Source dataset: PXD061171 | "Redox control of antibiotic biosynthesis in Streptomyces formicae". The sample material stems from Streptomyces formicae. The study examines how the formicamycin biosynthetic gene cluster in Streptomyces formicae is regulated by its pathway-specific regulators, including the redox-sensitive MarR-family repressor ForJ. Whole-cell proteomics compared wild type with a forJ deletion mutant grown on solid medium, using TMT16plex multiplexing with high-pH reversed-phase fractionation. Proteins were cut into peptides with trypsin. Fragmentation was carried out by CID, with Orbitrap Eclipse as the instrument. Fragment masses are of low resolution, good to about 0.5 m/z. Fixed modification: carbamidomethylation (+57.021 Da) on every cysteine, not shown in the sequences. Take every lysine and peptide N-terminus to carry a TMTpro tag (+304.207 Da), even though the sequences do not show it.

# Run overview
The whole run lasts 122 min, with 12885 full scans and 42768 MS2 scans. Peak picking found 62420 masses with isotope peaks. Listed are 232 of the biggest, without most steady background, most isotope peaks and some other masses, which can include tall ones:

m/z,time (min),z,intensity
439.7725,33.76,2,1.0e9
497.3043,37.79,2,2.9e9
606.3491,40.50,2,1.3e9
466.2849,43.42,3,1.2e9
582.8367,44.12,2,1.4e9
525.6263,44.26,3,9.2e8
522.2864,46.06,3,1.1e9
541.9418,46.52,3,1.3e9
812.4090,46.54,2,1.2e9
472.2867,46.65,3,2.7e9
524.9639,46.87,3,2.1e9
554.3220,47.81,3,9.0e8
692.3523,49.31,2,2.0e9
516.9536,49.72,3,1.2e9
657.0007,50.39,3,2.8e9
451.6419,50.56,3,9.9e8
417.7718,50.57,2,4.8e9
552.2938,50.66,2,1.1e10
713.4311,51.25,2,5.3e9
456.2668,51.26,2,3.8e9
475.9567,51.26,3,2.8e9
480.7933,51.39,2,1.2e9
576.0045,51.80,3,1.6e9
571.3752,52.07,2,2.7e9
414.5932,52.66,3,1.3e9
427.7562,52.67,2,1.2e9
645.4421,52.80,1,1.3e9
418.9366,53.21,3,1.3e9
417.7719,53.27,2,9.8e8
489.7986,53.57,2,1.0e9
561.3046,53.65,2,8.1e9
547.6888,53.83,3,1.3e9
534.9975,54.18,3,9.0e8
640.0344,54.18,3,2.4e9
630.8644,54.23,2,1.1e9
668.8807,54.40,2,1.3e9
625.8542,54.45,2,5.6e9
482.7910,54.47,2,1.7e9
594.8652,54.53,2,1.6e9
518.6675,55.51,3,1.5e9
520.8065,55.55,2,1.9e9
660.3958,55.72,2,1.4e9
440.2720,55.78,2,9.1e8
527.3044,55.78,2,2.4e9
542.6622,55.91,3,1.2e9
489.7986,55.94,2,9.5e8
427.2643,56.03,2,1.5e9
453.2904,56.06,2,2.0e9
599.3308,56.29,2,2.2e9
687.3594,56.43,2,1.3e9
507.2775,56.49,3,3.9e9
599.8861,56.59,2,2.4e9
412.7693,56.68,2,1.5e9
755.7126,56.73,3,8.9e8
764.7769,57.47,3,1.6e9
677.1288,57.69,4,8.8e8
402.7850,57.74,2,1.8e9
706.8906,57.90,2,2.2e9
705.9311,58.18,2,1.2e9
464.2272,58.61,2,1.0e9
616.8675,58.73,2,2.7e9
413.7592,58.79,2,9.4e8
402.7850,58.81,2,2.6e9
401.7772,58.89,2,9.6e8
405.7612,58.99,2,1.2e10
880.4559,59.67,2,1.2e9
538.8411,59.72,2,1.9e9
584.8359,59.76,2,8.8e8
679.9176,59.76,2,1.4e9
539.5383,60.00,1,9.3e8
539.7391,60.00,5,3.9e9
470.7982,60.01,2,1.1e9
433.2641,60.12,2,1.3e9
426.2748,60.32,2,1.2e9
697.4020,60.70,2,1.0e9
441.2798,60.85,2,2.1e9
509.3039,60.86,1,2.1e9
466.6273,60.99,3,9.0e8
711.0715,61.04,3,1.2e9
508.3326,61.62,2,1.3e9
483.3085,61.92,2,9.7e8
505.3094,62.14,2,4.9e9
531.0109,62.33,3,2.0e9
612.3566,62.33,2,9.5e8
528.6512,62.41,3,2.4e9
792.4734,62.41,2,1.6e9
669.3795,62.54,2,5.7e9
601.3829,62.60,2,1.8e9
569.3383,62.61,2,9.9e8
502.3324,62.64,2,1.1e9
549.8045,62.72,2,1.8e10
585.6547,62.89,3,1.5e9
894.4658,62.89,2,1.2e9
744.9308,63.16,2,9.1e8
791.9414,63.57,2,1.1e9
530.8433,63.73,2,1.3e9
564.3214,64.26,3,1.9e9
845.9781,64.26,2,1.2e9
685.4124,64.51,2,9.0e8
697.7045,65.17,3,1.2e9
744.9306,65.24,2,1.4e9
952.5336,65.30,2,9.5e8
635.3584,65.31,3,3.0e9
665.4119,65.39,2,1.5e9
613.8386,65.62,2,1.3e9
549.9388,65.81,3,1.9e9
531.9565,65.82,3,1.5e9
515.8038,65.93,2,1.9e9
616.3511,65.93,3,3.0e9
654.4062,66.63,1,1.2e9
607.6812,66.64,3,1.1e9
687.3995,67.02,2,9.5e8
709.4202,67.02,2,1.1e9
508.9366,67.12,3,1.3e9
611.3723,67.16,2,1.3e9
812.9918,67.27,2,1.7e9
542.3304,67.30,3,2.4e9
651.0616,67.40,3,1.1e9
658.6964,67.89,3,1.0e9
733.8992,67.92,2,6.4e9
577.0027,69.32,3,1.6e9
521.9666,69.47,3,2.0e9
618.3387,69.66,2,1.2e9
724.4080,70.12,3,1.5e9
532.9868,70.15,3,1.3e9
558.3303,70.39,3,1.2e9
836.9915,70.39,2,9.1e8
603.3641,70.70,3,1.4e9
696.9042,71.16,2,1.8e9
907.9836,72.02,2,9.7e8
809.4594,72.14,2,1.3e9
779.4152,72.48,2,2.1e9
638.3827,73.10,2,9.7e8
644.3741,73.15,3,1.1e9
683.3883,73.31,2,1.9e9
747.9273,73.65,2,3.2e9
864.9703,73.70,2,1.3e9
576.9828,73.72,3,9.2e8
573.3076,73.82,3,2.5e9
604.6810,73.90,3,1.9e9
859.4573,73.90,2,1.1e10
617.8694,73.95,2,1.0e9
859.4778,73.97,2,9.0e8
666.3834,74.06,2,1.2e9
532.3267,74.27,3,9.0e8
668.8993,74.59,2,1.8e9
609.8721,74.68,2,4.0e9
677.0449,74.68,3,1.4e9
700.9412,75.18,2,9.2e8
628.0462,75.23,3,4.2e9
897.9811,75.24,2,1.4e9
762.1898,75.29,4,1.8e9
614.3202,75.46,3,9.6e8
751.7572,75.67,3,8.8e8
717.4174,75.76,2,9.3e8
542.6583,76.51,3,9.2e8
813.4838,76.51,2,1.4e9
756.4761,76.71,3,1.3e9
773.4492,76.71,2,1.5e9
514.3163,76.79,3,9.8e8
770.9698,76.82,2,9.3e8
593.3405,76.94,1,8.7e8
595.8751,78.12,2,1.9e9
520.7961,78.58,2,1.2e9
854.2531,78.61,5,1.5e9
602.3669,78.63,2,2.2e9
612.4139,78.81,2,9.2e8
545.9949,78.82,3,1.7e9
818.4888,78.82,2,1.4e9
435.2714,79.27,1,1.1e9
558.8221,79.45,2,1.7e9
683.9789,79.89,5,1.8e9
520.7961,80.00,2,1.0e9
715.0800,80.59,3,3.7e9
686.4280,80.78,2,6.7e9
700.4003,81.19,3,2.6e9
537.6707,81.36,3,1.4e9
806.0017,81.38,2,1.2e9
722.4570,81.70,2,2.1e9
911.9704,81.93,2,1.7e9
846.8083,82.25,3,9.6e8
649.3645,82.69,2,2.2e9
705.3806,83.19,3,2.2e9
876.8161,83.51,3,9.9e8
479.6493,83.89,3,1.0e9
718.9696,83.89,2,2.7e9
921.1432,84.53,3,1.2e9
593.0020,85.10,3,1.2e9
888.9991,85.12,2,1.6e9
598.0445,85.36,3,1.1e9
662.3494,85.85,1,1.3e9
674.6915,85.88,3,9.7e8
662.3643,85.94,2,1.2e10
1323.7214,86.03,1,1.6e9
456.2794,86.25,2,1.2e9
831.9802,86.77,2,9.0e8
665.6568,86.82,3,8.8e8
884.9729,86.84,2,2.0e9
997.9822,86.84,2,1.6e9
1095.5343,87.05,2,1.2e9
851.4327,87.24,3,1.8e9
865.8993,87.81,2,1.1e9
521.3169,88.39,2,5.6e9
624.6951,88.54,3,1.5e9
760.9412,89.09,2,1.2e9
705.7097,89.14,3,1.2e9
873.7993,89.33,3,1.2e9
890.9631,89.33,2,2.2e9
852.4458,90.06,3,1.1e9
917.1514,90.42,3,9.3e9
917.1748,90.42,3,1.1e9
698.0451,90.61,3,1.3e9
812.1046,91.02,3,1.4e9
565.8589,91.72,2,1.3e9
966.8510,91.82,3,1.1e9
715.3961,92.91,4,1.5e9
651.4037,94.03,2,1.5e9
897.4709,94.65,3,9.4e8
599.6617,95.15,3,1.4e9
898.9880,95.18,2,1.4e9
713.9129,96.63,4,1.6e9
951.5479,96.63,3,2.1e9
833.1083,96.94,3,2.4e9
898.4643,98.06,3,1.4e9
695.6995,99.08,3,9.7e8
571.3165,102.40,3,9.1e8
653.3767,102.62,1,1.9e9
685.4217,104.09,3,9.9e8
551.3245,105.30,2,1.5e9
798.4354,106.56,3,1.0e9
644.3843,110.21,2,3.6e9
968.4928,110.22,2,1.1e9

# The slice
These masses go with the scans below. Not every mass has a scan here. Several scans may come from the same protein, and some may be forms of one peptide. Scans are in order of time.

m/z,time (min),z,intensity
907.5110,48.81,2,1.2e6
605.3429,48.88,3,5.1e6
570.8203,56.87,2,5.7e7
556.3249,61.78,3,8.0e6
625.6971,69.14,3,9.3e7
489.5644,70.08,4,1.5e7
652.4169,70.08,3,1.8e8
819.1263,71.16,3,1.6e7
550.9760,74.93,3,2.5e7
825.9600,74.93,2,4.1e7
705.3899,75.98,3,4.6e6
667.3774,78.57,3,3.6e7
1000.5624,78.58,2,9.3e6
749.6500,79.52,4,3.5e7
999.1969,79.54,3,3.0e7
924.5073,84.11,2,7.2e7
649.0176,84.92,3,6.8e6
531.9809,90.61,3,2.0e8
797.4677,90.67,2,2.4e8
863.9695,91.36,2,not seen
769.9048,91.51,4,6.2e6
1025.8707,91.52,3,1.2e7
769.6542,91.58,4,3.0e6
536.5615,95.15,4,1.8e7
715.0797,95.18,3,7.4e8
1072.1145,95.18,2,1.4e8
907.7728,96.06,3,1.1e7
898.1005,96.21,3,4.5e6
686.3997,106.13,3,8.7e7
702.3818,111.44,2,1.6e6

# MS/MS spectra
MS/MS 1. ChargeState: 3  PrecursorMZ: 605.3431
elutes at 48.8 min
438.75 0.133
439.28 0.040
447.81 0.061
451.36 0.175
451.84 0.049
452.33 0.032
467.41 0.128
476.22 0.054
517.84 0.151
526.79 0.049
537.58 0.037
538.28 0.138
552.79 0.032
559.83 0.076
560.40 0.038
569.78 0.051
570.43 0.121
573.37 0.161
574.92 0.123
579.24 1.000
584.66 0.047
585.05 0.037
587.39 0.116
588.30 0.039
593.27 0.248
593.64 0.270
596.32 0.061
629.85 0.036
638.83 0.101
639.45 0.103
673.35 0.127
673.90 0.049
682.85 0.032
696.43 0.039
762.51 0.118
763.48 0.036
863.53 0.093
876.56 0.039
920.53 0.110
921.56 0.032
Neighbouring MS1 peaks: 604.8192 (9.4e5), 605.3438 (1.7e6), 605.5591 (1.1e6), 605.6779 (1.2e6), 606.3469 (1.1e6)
Match: AGETVTGPTGTSK
Posterior probability: 99%
From: Membrane proteins related to metalloendopeptidase (KY5_4517, A0A291QDK8)
Peak labels:
451.36	y1
538.28	y2
639.45	y3
696.43	y4
447.81	y6++
476.22	y7++
526.79	y8++
762.51	b5
863.53	b6
920.53	b7
559.83	b9++
638.83	b11++
876.56	y6-H2O
438.75	y6-H2O++
467.41	y7-H2O++
517.84	y8-H2O++
579.24	b10-H2O++
629.85	b11-H2O++
673.35	b12-H2O++
763.48	b5 isotope
921.56	b7 isotope

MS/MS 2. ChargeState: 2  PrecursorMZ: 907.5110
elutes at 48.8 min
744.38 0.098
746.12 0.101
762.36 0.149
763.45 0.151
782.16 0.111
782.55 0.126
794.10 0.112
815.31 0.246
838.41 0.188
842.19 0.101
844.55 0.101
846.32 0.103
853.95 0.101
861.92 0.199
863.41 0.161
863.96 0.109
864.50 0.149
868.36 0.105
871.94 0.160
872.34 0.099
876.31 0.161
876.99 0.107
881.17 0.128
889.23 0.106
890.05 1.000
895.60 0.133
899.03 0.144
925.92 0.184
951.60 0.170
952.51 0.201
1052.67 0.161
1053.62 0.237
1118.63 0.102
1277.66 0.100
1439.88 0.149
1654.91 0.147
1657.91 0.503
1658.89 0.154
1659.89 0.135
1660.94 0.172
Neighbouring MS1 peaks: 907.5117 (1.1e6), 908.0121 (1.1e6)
Match: AGETVTGPTGTSK
Posterior probability: 90%
From: Membrane proteins related to metalloendopeptidase (KY5_4517, A0A291QDK8)
Peak labels:
951.60	y7
1052.67	y8
762.36	b5
863.41	b6
1118.63	b9
744.38	b5-H2O

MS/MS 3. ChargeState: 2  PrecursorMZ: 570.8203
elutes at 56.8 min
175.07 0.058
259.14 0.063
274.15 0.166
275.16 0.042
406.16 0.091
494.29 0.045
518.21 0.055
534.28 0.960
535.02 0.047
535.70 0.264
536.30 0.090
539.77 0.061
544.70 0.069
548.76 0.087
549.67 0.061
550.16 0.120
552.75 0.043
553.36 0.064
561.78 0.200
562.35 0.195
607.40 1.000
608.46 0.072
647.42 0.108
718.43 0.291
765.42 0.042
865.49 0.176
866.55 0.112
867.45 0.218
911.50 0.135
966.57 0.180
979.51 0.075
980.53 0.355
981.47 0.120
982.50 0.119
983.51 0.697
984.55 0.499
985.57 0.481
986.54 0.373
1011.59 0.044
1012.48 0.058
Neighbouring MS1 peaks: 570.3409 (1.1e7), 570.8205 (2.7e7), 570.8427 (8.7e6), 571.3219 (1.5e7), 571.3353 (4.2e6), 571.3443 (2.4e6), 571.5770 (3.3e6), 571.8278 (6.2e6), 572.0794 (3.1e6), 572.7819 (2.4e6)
Match: NDLAFTR
Posterior probability: 95%
From: UvrABC system protein B (uvrB, A0A291Q5Z6)
Peak labels:
175.07	y1
494.29	y4
607.40	y5
534.28	b2
647.42	b3
718.43	b4
865.49	b5
966.57	b6
259.14	y2-NH3
406.16	y3-NH3
561.78	prec-H2O++
608.46	y5 isotope
866.55	b5 isotope

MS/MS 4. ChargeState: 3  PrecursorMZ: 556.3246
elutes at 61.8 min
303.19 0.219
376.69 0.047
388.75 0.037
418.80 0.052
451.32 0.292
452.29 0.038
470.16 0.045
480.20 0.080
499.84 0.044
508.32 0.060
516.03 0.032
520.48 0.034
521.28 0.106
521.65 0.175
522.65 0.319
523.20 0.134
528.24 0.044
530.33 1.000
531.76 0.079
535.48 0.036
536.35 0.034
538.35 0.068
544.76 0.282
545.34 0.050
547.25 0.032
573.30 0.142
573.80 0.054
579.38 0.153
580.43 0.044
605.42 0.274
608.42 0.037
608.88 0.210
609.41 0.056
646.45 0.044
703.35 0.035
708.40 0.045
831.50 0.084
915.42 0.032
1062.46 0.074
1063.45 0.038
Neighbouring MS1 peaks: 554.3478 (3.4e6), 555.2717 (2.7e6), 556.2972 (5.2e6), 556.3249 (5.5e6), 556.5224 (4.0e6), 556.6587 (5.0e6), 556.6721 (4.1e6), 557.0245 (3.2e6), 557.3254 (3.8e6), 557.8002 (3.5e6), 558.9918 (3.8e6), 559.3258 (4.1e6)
Match: LDIGQQEGAK
Posterior probability: 99%
From: Aldehyde dehydrogenase (KY5_0560, A0A291Q245)
Peak labels:
451.32	y1
579.38	y3
708.40	y4
418.80	y5++
646.45	b3
703.35	b4
831.50	b5
480.20	b6++
544.76	b7++
573.30	b8++
608.88	b9++
452.29	y1 isotope
580.43	y3 isotope

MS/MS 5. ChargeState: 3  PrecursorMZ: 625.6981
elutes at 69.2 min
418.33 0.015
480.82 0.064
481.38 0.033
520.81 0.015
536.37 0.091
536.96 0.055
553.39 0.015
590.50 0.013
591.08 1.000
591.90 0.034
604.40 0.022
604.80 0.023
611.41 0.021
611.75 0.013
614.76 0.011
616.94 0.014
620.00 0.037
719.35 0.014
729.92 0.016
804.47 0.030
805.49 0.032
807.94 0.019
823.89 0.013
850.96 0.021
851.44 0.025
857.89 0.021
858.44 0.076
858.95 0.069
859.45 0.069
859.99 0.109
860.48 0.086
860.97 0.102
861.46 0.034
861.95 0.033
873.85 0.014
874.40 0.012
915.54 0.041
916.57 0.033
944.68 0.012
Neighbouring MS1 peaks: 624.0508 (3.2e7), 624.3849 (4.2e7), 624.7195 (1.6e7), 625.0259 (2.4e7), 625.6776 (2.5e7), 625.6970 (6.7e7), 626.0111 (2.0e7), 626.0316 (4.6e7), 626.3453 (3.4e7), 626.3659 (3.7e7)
Match: LGLTDRPVVVCVSR
Posterior probability: 90%
From: phosphatidyl-myo-inositol dimannoside synthase (KY5_2117c, A0A291Q6L5)
Peak labels:
915.54	y8
536.37	y9++
804.47	b5
850.96	b13++

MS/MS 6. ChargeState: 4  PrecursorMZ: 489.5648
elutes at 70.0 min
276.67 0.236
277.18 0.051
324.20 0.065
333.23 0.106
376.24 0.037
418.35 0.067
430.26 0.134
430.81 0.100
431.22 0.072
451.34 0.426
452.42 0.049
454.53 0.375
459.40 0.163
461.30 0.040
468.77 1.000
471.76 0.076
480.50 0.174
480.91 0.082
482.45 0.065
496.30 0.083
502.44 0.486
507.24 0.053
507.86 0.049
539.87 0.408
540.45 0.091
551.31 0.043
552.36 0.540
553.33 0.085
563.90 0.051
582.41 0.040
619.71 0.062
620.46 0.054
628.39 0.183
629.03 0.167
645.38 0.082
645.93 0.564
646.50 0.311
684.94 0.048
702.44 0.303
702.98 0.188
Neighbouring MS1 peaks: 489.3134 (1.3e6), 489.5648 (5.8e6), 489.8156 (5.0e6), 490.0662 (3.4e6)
Match: ILKDPDITK
Posterior probability: 98%
From: Sugar ABC transporter sugar-binding protein (KY5_6173, A0A291QHK6)
Peak labels:
451.34	y1
552.36	y2
276.67	y2++
333.23	y3++
418.35	b1
482.45	b3++
539.87	b4++
645.93	b6++
702.44	b7++
430.26	y5-H2O++
452.42	y1 isotope
553.33	y2 isotope

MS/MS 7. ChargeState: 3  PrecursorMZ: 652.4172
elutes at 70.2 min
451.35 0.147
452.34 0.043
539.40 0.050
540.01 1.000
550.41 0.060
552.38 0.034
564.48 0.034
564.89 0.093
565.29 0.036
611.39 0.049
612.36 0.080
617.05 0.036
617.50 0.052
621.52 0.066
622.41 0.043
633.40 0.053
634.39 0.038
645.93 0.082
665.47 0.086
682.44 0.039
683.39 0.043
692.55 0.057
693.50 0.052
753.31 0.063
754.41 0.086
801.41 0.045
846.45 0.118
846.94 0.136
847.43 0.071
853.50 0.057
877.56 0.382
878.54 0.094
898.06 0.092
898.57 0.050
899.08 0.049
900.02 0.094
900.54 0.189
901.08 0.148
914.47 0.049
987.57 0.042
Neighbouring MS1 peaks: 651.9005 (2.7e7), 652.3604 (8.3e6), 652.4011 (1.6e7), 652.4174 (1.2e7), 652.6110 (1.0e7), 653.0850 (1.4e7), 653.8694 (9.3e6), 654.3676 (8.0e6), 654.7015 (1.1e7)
The same neutral mass as scan 6, in a different charge state and at about the same time. The peaks in common include scan 6's b4++, b6++, y1 and y2.
Match: ILKDPDITK
Posterior probability: 95%
From: Sugar ABC transporter sugar-binding protein (KY5_6173, A0A291QHK6)
Peak labels:
451.35	y1
552.38	y2
665.47	y3
877.56	y5
540.01	b4++
645.93	b6++
452.34	y1 isotope
878.54	y5 isotope

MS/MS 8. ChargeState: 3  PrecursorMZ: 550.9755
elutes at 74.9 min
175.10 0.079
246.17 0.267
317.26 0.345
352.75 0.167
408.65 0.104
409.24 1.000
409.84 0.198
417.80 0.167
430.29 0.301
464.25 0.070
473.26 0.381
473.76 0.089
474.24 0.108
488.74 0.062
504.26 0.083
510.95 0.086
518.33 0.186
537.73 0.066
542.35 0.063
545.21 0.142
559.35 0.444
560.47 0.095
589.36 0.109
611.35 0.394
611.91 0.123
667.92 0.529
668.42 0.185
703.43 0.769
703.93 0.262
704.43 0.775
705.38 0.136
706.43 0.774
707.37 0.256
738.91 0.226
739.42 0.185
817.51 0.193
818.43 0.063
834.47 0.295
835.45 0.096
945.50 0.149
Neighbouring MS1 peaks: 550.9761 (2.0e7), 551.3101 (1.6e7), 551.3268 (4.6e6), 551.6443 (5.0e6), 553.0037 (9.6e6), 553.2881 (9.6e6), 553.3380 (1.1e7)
Match: AAAADLQFEIAAR
Posterior probability: 99%
From: UvrABC system protein B (uvrB, A0A291Q5Z6)
Peak labels:
175.10	y1
246.17	y2
317.26	y3
430.29	y4
559.35	y5
706.43	y6
834.47	y7
417.80	y7++
518.33	b3
589.36	b4
704.43	b5
352.75	b5++
817.51	b6
409.24	b6++
945.50	b7
473.26	b7++
611.35	b9++
667.92	b10++
703.43	b11++
738.91	b12++
542.35	y5-NH3
464.25	b7-H2O++
537.73	b8-H2O++
545.21	prec-H2O+++
560.47	y5 isotope
705.38	b5 isotope
707.37	y6 isotope
818.43	b6 isotope
835.45	y7 isotope

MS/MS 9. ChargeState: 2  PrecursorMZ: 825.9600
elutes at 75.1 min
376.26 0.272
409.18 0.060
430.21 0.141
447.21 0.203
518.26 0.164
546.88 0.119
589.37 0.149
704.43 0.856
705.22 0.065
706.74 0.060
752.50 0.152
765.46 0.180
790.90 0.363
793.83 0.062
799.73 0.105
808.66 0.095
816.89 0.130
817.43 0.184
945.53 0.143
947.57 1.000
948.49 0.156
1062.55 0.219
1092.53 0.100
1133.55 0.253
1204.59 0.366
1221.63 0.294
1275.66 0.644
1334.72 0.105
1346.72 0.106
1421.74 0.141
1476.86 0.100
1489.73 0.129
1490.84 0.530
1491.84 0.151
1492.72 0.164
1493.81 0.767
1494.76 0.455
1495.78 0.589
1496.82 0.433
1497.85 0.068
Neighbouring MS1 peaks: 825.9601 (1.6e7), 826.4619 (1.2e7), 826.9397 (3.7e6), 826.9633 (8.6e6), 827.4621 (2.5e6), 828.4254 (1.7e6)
The same neutral mass as scan 8, at another charge and at about the same time. The peaks in common include that scan's b3, b4, b5, b7 and y4.
Match: AAAADLQFEIAAR
Posterior probability: 99%
From: UvrABC system protein B (uvrB, A0A291Q5Z6)
Peak labels:
430.21	y4
947.57	y8
1062.55	y9
1133.55	y10
1204.59	y11
1275.66	y12
376.26	b1
447.21	b2
518.26	b3
589.37	b4
704.43	b5
945.53	b7
1092.53	b8
1221.63	b9
1334.72	b10
1476.86	b12
816.89	prec-H2O++
948.49	y8 isotope

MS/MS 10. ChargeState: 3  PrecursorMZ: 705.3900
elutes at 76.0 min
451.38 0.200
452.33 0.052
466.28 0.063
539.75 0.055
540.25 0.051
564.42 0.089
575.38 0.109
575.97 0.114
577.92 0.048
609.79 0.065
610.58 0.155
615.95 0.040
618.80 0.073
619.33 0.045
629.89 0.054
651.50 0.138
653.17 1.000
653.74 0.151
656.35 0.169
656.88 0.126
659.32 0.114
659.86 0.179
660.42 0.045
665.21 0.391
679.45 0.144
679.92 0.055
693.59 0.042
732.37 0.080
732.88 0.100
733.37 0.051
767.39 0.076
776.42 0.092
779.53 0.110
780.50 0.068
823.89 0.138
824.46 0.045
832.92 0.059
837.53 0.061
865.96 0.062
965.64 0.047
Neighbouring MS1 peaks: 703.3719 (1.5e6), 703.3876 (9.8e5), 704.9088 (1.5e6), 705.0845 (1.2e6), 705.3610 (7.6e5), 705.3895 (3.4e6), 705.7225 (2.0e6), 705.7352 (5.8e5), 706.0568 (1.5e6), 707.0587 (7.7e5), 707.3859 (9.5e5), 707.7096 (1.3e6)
Match: DCTHLFASVQSLK
Posterior probability: 99%
From: DNA/RNA helicase of DEAD/DEAH box family (KY5_3020, A0A291Q900)
Peak labels:
451.38	y1
564.42	y2
651.50	y3
779.53	y4
965.64	y6
466.28	b5++
539.75	b6++
575.38	b7++
618.80	b8++
732.37	b10++
659.32	b9-H2O++
653.17	a3
452.33	y1 isotope
780.50	y4 isotope

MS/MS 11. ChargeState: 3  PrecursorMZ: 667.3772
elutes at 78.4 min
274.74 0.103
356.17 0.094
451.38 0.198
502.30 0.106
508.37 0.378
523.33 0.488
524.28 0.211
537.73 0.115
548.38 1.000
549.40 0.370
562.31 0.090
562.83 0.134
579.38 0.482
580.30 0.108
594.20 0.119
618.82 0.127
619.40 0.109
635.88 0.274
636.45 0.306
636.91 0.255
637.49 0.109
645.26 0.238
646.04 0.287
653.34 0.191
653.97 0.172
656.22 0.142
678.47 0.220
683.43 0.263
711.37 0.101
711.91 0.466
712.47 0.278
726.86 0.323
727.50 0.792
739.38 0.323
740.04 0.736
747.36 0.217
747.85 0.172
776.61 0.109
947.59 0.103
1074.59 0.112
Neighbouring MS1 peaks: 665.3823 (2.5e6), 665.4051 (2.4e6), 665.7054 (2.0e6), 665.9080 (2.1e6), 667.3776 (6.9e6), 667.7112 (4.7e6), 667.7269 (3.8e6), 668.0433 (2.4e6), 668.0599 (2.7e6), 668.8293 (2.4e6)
Match: LLEQGLDSEYPK
Posterior probability: 90%
From: Sugar ABC transporter sugar-binding protein (KY5_6173, A0A291QHK6)
Peak labels:
451.38	y1
548.38	y2
274.74	y2++
711.37	y3
537.73	b7++
645.26	b9++
726.86	b10++
636.45	b9-H2O++
549.40	y2 isotope

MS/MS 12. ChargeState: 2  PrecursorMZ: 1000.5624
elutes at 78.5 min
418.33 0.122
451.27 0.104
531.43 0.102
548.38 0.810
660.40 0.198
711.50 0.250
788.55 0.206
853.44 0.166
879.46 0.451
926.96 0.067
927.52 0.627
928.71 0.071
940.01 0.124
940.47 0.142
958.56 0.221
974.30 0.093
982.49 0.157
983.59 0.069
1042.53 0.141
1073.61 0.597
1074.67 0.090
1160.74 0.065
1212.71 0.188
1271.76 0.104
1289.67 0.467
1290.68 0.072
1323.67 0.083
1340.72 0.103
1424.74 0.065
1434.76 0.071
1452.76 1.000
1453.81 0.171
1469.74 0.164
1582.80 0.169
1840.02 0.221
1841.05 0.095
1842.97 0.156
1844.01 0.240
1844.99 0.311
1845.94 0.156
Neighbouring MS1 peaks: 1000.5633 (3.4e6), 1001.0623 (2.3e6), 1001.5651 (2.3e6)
Same neutral mass as scan 11, at another charge and at about the same time. Shared peaks include scan 11's y1, y2 and y3.
Match: LLEQGLDSEYPK
Posterior probability: 99%
From: Sugar ABC transporter sugar-binding protein (KY5_6173, A0A291QHK6)
Peak labels:
451.27	y1
548.38	y2
711.50	y3
927.52	y5
1042.53	y6
1212.71	y8
1340.72	y9
1469.74	y10
1582.80	y11
418.33	b1
531.43	b2
660.40	b3
788.55	b4
958.56	b6
1073.61	b7
1160.74	b8
1289.67	b9
1452.76	b10
1323.67	y9-NH3
940.47	b6-H2O
1271.76	b9-H2O
1434.76	b10-H2O
1424.74	a10
928.71	y5 isotope
1074.67	b7 isotope
1290.68	b9 isotope
1453.81	b10 isotope

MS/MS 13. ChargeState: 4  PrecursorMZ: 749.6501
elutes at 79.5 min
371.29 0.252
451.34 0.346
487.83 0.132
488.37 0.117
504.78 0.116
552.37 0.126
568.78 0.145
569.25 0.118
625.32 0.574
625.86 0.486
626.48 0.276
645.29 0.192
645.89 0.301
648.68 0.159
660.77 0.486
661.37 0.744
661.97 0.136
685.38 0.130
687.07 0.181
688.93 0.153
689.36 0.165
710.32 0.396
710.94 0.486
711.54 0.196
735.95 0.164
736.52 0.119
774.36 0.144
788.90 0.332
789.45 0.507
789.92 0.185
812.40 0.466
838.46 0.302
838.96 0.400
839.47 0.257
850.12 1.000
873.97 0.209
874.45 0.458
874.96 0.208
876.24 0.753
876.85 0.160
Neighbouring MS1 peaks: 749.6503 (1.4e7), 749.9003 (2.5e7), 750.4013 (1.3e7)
Match: M[+15.9949]EANLEQLAVAESWENGKPVR
Posterior probability: 90%
From: Aldehyde dehydrogenase (KY5_0560, A0A291Q245)
Peak labels:
371.29	y3
487.83	y6++
552.37	y7++
688.93	y9++
788.90	y11++
838.96	y12++
874.45	y13++
710.32	b10++

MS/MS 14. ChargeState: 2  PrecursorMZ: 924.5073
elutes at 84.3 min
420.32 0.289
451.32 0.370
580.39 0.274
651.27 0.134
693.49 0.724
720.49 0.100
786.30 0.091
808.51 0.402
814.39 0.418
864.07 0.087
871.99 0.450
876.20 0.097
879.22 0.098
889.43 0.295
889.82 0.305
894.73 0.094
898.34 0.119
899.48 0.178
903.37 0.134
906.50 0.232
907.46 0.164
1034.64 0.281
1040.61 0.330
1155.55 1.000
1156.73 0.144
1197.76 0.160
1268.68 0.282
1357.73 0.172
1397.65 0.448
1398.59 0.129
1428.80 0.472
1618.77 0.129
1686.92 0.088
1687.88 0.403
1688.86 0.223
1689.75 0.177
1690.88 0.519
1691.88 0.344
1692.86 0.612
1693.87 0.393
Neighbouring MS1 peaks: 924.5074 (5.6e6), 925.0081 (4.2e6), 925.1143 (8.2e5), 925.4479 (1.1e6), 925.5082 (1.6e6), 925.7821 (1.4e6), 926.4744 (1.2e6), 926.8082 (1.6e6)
Match: DACYILDLEK
Posterior probability: 99%
From: M48 family metallopeptidase (J4032_29885, A0ABY3WZC4)
Peak labels:
451.32	y1
580.39	y2
693.49	y3
808.51	y4
1034.64	y6
1197.76	y7
1357.73	y8
1428.80	y9
420.32	b1
651.27	b3
814.39	b4
1040.61	b6
1155.55	b7
1268.68	b8
1397.65	b9
899.48	a5
1156.73	b7 isotope
1398.59	b9 isotope

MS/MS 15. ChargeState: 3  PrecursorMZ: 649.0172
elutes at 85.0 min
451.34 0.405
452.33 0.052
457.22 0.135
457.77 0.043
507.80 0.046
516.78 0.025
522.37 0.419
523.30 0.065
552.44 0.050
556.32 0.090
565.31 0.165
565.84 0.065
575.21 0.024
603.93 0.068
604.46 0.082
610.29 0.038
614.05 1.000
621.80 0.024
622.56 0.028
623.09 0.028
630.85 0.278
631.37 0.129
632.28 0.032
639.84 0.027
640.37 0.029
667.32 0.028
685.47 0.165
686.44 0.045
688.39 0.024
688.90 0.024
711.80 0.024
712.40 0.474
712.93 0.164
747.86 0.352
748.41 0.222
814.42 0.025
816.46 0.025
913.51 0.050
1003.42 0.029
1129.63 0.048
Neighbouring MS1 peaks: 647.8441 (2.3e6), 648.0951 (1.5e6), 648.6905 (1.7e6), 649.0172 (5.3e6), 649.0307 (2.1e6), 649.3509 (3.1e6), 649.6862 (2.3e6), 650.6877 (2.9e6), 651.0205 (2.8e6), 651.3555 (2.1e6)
Match: YAQFVTDMYAK
Posterior probability: 99%
From: Sugar ABC transporter sugar-binding protein (KY5_6173, A0A291QHK6)
Peak labels:
451.34	y1
522.37	y2
685.47	y3
816.46	y4
516.78	y6++
639.84	y8++
667.32	b3
814.42	b4
913.51	b5
1129.63	b7
565.31	b7++
712.40	b9++
747.86	b10++
556.32	b7-H2O++
621.80	b8-H2O++
457.22	b5++ or y5-H2O++
630.85	b8++ or y8-H2O++
452.33	y1 isotope
523.30	y2 isotope
686.44	y3 isotope

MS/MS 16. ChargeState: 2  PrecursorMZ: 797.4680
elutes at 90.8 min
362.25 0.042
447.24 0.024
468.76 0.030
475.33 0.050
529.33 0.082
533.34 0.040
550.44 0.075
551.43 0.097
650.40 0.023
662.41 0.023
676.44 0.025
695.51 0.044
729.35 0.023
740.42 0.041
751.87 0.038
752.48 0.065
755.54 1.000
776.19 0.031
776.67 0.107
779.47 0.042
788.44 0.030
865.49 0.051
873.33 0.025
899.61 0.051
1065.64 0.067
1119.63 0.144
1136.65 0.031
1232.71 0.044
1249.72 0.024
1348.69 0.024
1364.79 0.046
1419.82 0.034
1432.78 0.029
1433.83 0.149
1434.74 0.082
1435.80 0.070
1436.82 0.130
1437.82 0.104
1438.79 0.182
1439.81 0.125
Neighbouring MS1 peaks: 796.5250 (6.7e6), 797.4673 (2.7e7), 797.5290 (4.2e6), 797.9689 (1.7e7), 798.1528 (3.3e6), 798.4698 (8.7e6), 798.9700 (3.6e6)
Match: GIGYGIAEALVAR
Posterior probability: 99%
From: Putative short chain oxidoreductase (KY5_1079c, A0A291Q3M2)
Peak labels:
529.33	y5
729.35	y7
899.61	y9
1119.63	y11
1232.71	y12
362.25	b1
475.33	b2
695.51	b4
752.48	b5
865.49	b6
1065.64	b8
1136.65	b9
1249.72	b10
1348.69	b11
1419.82	b12
551.43	y11-H2O++
447.24	a2
788.44	prec-H2O++

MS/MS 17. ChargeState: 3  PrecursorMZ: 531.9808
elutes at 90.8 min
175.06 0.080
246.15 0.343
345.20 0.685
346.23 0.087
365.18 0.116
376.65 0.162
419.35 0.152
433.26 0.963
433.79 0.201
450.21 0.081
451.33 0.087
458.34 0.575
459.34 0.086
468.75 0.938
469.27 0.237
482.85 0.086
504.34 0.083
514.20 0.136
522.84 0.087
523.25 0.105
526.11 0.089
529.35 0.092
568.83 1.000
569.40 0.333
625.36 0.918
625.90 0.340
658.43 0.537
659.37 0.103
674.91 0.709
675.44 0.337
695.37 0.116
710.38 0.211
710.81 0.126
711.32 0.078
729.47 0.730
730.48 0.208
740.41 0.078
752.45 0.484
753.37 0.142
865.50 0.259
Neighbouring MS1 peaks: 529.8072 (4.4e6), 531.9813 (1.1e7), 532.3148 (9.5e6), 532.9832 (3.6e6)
Same neutral mass as scan 16, at another charge and at about the same time. The peaks in common include that scan's b4, b5, b6, y5 and y7.
Match: GIGYGIAEALVAR
Posterior probability: 99%
From: Putative short chain oxidoreductase (KY5_1079c, A0A291Q3M2)
Peak labels:
175.06	y1
246.15	y2
345.20	y3
458.34	y4
529.35	y5
658.43	y6
729.47	y7
365.18	y7++
450.21	y9++
695.37	b4
752.45	b5
865.50	b6
433.26	b6++
468.75	b7++
568.83	b9++
625.36	b10++
674.91	b11++
710.38	b12++
522.84	y10-H2O++
504.34	a3
526.11	prec-H2O+++
459.34	y4 isotope
659.37	y6 isotope
730.48	y7 isotope
753.37	b5 isotope

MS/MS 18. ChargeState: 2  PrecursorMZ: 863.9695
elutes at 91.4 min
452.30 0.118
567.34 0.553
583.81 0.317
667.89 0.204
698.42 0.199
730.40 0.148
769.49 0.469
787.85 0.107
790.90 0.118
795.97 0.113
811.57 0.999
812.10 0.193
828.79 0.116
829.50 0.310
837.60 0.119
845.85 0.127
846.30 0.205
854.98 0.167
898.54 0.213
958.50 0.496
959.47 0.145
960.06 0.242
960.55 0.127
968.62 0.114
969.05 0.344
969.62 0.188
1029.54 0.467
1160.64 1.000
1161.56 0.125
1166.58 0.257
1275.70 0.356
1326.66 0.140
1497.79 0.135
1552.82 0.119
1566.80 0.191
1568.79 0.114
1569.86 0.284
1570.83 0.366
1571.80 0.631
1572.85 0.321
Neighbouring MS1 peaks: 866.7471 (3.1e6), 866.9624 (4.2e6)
Match: FDYVEAPAELLR
Posterior probability: 99%
From: L-fuco-beta-pyranose dehydrogenase (KY5_7394, A0A291QLH2)
Peak labels:
698.42	y6
769.49	y7
898.54	y8
1160.64	y10
1275.70	y11
452.30	b1
567.34	b2
730.40	b3
829.50	b4
958.50	b5
1029.54	b6
1326.66	b9
1552.82	b11
854.98	prec-H2O++
959.47	b5 isotope
1161.56	y10 isotope

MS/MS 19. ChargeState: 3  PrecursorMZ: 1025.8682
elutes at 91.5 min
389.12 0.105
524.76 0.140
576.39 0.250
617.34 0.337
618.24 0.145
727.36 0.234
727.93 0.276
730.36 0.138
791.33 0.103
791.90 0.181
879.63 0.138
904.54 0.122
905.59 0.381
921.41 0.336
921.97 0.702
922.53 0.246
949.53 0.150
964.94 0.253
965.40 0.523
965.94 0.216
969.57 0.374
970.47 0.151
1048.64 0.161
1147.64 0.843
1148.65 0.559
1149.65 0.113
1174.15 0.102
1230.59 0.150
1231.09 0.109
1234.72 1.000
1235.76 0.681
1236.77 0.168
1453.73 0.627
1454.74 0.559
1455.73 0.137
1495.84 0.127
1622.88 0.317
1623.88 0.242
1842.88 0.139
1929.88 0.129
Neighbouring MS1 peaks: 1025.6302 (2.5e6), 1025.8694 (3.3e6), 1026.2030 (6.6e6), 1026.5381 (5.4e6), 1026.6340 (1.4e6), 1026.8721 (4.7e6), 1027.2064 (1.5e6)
Match: TVAPFEVVSPYQPSGDQPAAIAELER
Posterior probability: 90%
From: UvrABC system protein B (uvrB, A0A291Q5Z6)
Peak labels:
617.34	y5
730.36	y6
969.57	y9
1453.73	y14
727.36	y14++
791.33	y15++
921.41	y17++
965.40	y18++
576.39	b3
949.53	b6
1048.64	b7
524.76	b7++
1147.64	b8
1234.72	b9
1622.88	b12
1230.59	b21++
618.24	y5 isotope
970.47	y9 isotope
1148.65	b8 isotope
1235.76	b9 isotope
1454.74	y14 isotope
1623.88	b12 isotope

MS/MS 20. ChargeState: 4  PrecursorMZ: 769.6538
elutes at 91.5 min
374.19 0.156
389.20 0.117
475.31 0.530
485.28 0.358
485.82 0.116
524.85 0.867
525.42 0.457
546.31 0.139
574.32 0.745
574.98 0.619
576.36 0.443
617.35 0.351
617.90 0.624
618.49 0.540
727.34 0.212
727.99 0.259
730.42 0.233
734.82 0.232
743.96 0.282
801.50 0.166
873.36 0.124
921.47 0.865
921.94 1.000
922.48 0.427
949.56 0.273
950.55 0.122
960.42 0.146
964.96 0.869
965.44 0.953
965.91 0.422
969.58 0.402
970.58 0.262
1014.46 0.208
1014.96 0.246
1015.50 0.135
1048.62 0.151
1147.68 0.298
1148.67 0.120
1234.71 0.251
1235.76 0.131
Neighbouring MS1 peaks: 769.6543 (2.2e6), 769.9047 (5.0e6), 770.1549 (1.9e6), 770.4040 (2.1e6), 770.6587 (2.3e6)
Same neutral mass as scan 19, at another charge and at about the same time. Shared peaks include that scan's b7, b8, b9, y5, y6, y9, y14++ and y18++.
Match: TVAPFEVVSPYQPSGDQPAAIAELER
Posterior probability: 90%
From: UvrABC system protein B (uvrB, A0A291Q5Z6)
Peak labels:
546.31	y4
617.35	y5
730.42	y6
801.50	y7
969.58	y9
485.28	y9++
727.34	y14++
873.36	y16++
921.94	y17++
965.44	y18++
1014.96	y19++
576.36	b3
949.56	b6
1048.62	b7
1147.68	b8
1234.71	b9
950.55	b6 isotope
970.58	y9 isotope
1148.67	b8 isotope
1235.76	b9 isotope

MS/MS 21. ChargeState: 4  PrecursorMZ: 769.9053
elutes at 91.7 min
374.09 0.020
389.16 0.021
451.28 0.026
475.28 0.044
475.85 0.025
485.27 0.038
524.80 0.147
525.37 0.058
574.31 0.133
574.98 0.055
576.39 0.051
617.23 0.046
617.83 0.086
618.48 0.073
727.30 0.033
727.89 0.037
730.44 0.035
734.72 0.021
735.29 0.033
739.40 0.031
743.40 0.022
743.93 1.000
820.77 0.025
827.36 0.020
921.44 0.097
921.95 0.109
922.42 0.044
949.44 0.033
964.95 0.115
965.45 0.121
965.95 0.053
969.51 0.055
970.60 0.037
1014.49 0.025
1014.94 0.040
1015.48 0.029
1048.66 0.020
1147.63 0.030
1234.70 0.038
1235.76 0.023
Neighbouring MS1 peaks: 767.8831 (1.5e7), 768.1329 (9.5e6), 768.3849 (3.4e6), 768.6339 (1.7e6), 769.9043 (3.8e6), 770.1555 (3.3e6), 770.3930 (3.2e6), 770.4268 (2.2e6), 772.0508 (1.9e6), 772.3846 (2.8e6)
Match: TVAPFEVVSPYQPSGDQPAAIAELER with an M+1 precursor
Posterior probability: 90%
From: UvrABC system protein B (uvrB, A0A291Q5Z6)
Peak labels:
617.23	y5
730.44	y6
969.51	y9
485.27	y9++
727.30	y14++
921.95	y17++
965.45	y18++
1014.49	y19++
576.39	b3
949.44	b6
1048.66	b7
524.80	b7++
1147.63	b8
574.31	b8++
1234.70	b9
617.83	b9++
970.60	y9 isotope
1235.76	b9 isotope

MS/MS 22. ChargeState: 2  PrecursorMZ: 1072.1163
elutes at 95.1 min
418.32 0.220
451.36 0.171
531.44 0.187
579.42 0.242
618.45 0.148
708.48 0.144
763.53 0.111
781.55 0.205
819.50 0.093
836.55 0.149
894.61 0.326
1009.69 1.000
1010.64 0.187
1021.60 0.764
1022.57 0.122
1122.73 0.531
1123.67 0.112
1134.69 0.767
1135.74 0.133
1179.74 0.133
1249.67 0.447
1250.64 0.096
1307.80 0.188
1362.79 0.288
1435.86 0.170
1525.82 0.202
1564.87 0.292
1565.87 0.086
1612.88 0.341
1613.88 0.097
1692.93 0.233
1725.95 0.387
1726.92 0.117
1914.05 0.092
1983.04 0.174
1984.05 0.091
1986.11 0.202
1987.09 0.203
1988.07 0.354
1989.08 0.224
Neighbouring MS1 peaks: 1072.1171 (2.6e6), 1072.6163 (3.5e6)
Compared with scan 4, this peptide measures about 476.27 Da heavier. Recurring here: that scan's y1, y3 and y4. Shifted by that mass: scan 4's b3 to 1122.73 (b7 here), b4 to 1179.74 (b8 here), b5 to 1307.80 (b9 here).
Match: ILSYLDIGQQEGAK
Posterior probability: 99%
From: Aldehyde dehydrogenase (KY5_0560, A0A291Q245)
Peak labels:
451.36	y1
579.42	y3
708.48	y4
836.55	y5
1021.60	y7
1134.69	y8
1249.67	y9
1362.79	y10
1525.82	y11
1612.88	y12
1725.95	y13
418.32	b1
531.44	b2
618.45	b3
781.55	b4
894.61	b5
1009.69	b6
1122.73	b7
1179.74	b8
1307.80	b9
1435.86	b10
1564.87	b11
1692.93	b13
819.50	y5-NH3
763.53	b4-H2O
1010.64	b6 isotope
1022.57	y7 isotope
1123.67	b7 isotope
1135.74	y8 isotope
1250.64	y9 isotope
1565.87	b11 isotope
1613.88	y12 isotope
1726.92	y13 isotope

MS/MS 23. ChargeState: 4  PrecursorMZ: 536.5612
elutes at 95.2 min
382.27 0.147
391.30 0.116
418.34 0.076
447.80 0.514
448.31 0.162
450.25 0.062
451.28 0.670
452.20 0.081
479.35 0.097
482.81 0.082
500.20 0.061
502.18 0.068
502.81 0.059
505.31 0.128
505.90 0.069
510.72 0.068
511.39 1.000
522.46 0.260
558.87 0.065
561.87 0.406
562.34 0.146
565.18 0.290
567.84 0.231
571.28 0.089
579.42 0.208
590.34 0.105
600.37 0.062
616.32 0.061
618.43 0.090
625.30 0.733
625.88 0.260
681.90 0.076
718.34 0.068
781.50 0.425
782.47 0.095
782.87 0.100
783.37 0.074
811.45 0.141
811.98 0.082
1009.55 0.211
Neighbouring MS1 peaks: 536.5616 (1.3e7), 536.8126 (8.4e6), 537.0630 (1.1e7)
The same neutral mass as scan 22, in a different charge state and at about the same time. Shared peaks include that scan's b1, b3, b4, b6, y1 and y3.
Match: ILSYLDIGQQEGAK
Posterior probability: 99%
From: Aldehyde dehydrogenase (KY5_0560, A0A291Q245)
Peak labels:
451.28	y1
522.46	y2
579.42	y3
482.81	y6++
511.39	y7++
567.84	y8++
625.30	y9++
681.90	y10++
418.34	b1
618.43	b3
781.50	b4
391.30	b4++
447.80	b5++
1009.55	b6
561.87	b7++
718.34	b10++
782.87	b11++
811.45	b12++
558.87	y8-H2O++
616.32	y9-H2O++
600.37	b3-H2O
505.31	y2-NH3 or b6++
590.34	b8++ or a3
452.20	y1 isotope
782.47	b4 isotope

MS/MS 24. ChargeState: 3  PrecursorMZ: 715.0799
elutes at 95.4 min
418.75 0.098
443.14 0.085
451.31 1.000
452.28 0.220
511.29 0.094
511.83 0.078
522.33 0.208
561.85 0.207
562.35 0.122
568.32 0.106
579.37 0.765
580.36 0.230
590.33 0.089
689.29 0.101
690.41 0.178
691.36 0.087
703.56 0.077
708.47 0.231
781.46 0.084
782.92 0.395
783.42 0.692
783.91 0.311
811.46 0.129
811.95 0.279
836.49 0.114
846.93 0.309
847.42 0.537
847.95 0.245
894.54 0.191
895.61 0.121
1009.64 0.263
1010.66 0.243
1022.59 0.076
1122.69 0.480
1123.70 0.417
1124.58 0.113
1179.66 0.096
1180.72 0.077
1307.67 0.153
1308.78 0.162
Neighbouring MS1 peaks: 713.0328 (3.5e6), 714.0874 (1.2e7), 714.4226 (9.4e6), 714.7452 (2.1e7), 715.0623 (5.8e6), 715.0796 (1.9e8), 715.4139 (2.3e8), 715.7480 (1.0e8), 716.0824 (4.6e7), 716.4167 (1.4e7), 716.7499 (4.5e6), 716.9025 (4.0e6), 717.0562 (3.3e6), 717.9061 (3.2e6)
Same neutral mass as scan 22, in a different charge state and at about the same time. Shared peaks include scan 22's b6, b7, b8, b9, y1, y3, y4 and y5.
Match: ILSYLDIGQQEGAK
Posterior probability: 99%
From: Aldehyde dehydrogenase (KY5_0560, A0A291Q245)
Peak labels:
451.31	y1
522.33	y2
579.37	y3
708.47	y4
836.49	y5
418.75	y5++
511.29	y7++
568.32	y8++
781.46	b4
894.54	b5
1009.64	b6
1122.69	b7
561.85	b7++
1179.66	b8
1307.67	b9
783.42	b11++
811.46	b12++
847.42	b13++
690.41	y4-H2O
590.33	b8++ or a3
452.28	y1 isotope
580.36	y3 isotope
895.61	b5 isotope
1123.70	b7 isotope
1180.72	b8 isotope

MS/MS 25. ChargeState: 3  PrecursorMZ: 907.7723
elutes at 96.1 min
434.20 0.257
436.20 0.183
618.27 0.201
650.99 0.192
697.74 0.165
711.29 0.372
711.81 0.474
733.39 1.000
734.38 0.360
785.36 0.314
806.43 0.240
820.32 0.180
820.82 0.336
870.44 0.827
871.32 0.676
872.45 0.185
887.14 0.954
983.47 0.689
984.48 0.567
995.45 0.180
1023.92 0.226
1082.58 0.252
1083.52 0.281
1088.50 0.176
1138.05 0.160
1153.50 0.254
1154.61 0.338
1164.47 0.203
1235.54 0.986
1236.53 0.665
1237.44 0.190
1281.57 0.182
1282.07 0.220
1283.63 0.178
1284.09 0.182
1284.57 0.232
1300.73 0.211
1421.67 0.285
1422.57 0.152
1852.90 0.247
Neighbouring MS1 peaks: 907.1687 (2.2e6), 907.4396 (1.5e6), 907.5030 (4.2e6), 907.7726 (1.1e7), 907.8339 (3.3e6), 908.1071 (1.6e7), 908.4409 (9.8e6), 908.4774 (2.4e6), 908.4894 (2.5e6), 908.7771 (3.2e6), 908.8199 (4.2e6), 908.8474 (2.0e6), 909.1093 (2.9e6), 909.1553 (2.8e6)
Match: EWGEQDDAWFAVLHGEVLCR
Posterior probability: 99%
From: Methyltransferase type 11 (KY5_6856c, A0A291QK73)
Peak labels:
733.39	y6
870.44	y7
436.20	y7++
983.47	y8
1082.58	y9
1153.50	y10
1300.73	y11
650.99	y11++
434.20	b1
806.43	b4
1164.47	b7
1235.54	b8
618.27	b8++
1421.67	b9
711.29	b9++
820.82	b11++
995.45	b14++
1023.92	b15++
1088.50	b16++
1283.63	y11-NH3
734.38	y6 isotope
1236.53	b8 isotope
1422.57	b9 isotope

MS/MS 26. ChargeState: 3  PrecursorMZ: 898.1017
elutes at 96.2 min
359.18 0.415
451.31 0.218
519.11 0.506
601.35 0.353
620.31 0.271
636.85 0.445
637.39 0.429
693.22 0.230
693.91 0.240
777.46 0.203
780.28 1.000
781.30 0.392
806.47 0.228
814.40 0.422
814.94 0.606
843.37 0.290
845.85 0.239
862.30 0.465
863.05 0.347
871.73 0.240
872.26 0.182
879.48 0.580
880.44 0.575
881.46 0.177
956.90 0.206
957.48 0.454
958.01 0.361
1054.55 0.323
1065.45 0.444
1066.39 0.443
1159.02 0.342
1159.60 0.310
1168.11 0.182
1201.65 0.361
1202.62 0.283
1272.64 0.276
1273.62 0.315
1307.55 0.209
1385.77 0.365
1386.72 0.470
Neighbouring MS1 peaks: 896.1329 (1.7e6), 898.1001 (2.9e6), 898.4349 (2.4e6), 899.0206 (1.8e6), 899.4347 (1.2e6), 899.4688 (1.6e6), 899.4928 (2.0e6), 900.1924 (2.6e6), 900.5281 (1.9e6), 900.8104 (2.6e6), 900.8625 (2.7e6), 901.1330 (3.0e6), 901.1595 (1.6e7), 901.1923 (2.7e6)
Match: ALEGFTMFALNQGEVCTCPSR
Posterior probability: 99%
From: Aldehyde dehydrogenase (KY5_0560, A0A291Q245)
Peak labels:
359.18	y3
519.11	y4
620.31	y5
780.28	y6
879.48	y7
1065.45	y9
1307.55	y11
1159.02	y20++
1054.55	b7
1201.65	b8
1272.64	b9
1385.77	b10
693.22	b10++
814.40	b12++
843.37	b13++
957.48	b15++
781.30	y6 isotope
1202.62	b8 isotope

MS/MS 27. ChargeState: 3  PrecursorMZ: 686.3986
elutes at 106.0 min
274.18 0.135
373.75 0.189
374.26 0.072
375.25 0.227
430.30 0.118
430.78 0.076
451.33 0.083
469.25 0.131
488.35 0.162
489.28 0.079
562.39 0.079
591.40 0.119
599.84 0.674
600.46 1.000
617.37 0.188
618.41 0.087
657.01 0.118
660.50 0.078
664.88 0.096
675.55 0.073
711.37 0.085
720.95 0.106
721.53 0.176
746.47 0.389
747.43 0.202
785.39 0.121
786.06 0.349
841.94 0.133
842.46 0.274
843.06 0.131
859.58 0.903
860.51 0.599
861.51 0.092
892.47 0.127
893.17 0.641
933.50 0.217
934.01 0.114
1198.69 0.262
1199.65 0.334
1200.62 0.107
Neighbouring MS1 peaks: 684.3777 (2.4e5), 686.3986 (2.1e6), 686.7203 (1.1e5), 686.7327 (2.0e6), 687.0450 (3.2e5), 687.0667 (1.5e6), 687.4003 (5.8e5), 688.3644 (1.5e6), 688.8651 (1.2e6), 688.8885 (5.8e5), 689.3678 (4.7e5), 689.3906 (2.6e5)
Match: ALEEILQLPEESLIR
Posterior probability: 99%
From: XRE family transcriptional regulator (KY5_1882, A0A291Q531)
Peak labels:
488.35	y4
617.37	y5
746.47	y6
373.75	y6++
599.84	y10++
841.94	y14++
430.78	b5++
711.37	y12-H2O++
842.46	b5-H2O
785.39	b11++ or y13++
933.50	b14-H2O++ or b14-NH3++

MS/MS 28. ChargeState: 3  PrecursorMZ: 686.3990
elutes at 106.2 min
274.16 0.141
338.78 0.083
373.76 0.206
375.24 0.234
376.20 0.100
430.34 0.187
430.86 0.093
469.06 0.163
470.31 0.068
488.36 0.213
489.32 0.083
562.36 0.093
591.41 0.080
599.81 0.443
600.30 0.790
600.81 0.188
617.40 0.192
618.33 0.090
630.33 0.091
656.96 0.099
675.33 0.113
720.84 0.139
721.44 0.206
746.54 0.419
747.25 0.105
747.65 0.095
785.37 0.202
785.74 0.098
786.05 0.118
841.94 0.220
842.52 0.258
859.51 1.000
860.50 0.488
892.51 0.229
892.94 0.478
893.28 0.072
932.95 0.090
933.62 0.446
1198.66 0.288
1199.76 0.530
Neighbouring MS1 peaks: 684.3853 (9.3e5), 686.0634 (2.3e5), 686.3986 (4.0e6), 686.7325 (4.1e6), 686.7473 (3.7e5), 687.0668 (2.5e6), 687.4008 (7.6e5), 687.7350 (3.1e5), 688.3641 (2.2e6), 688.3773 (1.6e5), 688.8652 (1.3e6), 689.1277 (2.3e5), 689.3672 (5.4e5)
Same precursor as scan 27 and at about the same time. The peaks in common include scan 27's b5++, y4, y5, y6, y6++, y10++ and y14++.
Match: ALEEILQLPEESLIR
Posterior probability: 95%
From: XRE family transcriptional regulator (KY5_1882, A0A291Q531)
Peak labels:
488.36	y4
617.40	y5
746.54	y6
373.76	y6++
599.81	y10++
841.94	y14++
747.25	b4
430.86	b5++
785.74	b11++
842.52	b5-H2O
600.30	b3-H2O or y5-NH3
720.84	y12++ or b10++

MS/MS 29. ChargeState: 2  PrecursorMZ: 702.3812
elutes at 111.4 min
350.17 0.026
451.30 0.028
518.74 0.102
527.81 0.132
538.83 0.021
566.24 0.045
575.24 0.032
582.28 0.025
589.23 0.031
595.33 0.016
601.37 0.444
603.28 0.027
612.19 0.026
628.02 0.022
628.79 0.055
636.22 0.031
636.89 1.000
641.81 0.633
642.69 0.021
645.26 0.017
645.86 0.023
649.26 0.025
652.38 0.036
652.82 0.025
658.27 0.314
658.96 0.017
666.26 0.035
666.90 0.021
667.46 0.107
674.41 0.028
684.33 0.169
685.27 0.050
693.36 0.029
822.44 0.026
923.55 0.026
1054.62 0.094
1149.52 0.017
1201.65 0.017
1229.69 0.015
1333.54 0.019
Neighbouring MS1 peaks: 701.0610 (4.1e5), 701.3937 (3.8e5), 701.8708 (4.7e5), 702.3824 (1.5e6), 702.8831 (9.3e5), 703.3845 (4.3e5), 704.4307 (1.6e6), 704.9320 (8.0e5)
Match: ALEGFTMFAL
Posterior probability: 80%
From: Aldehyde dehydrogenase (KY5_0560, A0A291Q245), if the peptide is right
Peak labels:
350.17	y3
582.28	y5
822.44	b5
923.55	b6
1054.62	b7
1201.65	b8
693.36	prec-H2O++

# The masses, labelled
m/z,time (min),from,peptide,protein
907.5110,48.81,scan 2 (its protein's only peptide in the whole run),AGETVTGPTGTSK,Membrane proteins related to metalloendopeptidase (A0A291QDK8) (rests on one peptide)
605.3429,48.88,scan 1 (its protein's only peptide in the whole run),AGETVTGPTGTSK,Membrane proteins related to metalloendopeptidase (A0A291QDK8) (rests on one peptide)
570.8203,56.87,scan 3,NDLAFTR,uvrB
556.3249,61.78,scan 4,LDIGQQEGAK,Aldehyde dehydrogenase (A0A291Q245)
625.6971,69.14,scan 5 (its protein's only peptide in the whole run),LGLTDRPVVVCVSR,phosphatidyl-myo-inositol dimannoside synthase (A0A291Q6L5) (rests on one peptide)
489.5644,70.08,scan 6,ILKDPDITK,Sugar ABC transporter sugar-binding protein (A0A291QHK6)
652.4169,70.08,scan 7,ILKDPDITK,Sugar ABC transporter sugar-binding protein (A0A291QHK6)
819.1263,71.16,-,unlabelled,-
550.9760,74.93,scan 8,AAAADLQFEIAAR,uvrB
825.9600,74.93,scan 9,AAAADLQFEIAAR,uvrB
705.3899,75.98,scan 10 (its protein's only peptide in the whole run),DCTHLFASVQSLK,DNA/RNA helicase of DEAD/DEAH box family (A0A291Q900) (rests on one peptide)
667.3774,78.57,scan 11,LLEQGLDSEYPK,Sugar ABC transporter sugar-binding protein (A0A291QHK6)
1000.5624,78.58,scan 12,LLEQGLDSEYPK,Sugar ABC transporter sugar-binding protein (A0A291QHK6)
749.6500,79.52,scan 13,M[+15.9949]EANLEQLAVAESWENGKPVR,Aldehyde dehydrogenase (A0A291Q245)
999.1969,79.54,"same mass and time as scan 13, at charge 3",M[+15.9949]EANLEQLAVAESWENGKPVR,Aldehyde dehydrogenase (A0A291Q245)
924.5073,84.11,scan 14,DACYILDLEK,M48 family metallopeptidase (A0ABY3WZC4)
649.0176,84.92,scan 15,YAQFVTDMYAK,Sugar ABC transporter sugar-binding protein (A0A291QHK6)
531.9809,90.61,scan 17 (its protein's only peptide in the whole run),GIGYGIAEALVAR,Putative short chain oxidoreductase (A0A291Q3M2) (rests on one peptide)
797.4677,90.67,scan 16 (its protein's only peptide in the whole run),GIGYGIAEALVAR,Putative short chain oxidoreductase (A0A291Q3M2) (rests on one peptide)
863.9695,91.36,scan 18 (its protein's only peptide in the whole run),FDYVEAPAELLR,L-fuco-beta-pyranose dehydrogenase (A0A291QLH2) (rests on one peptide)
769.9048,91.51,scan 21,TVAPFEVVSPYQPSGDQPAAIAELER with an M+1 precursor,uvrB
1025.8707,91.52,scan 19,TVAPFEVVSPYQPSGDQPAAIAELER,uvrB
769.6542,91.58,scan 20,TVAPFEVVSPYQPSGDQPAAIAELER,uvrB
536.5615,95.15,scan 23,ILSYLDIGQQEGAK,Aldehyde dehydrogenase (A0A291Q245)
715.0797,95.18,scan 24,ILSYLDIGQQEGAK,Aldehyde dehydrogenase (A0A291Q245)
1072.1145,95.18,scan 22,ILSYLDIGQQEGAK,Aldehyde dehydrogenase (A0A291Q245)
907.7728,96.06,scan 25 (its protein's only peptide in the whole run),EWGEQDDAWFAVLHGEVLCR,Methyltransferase type 11 (A0A291QK73) (rests on one peptide)
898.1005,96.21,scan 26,ALEGFTMFALNQGEVCTCPSR,Aldehyde dehydrogenase (A0A291Q245)
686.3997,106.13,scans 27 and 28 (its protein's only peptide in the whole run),ALEEILQLPEESLIR,XRE family transcriptional regulator (A0A291Q531) (rests on one peptide)
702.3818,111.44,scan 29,ALEGFTMFAL (uncertain),"Aldehyde dehydrogenase (A0A291Q245), if the peptide is right"

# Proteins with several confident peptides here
- Scans 3, 8, 9, 19, 20 and 21: 3 peptides of UvrABC system protein B (uvrB, A0A291Q5Z6). These scans cover residues 10-35, 193-199 and 679-691 of its 712 residues.
- Scans 4, 13, 22, 23, 24 and 26: 4 peptides of Aldehyde dehydrogenase (KY5_0560, A0A291Q245). These scans cover residues 92-112, 287-307 and 353-366 of its 507 residues. Scan 29 may belong here too.
- Scans 6, 7, 11, 12 and 15: 3 peptides of Sugar ABC transporter sugar-binding protein (KY5_6173, A0A291QHK6). These scans cover residues 74-84, 192-203 and 465-473 of its 477 residues.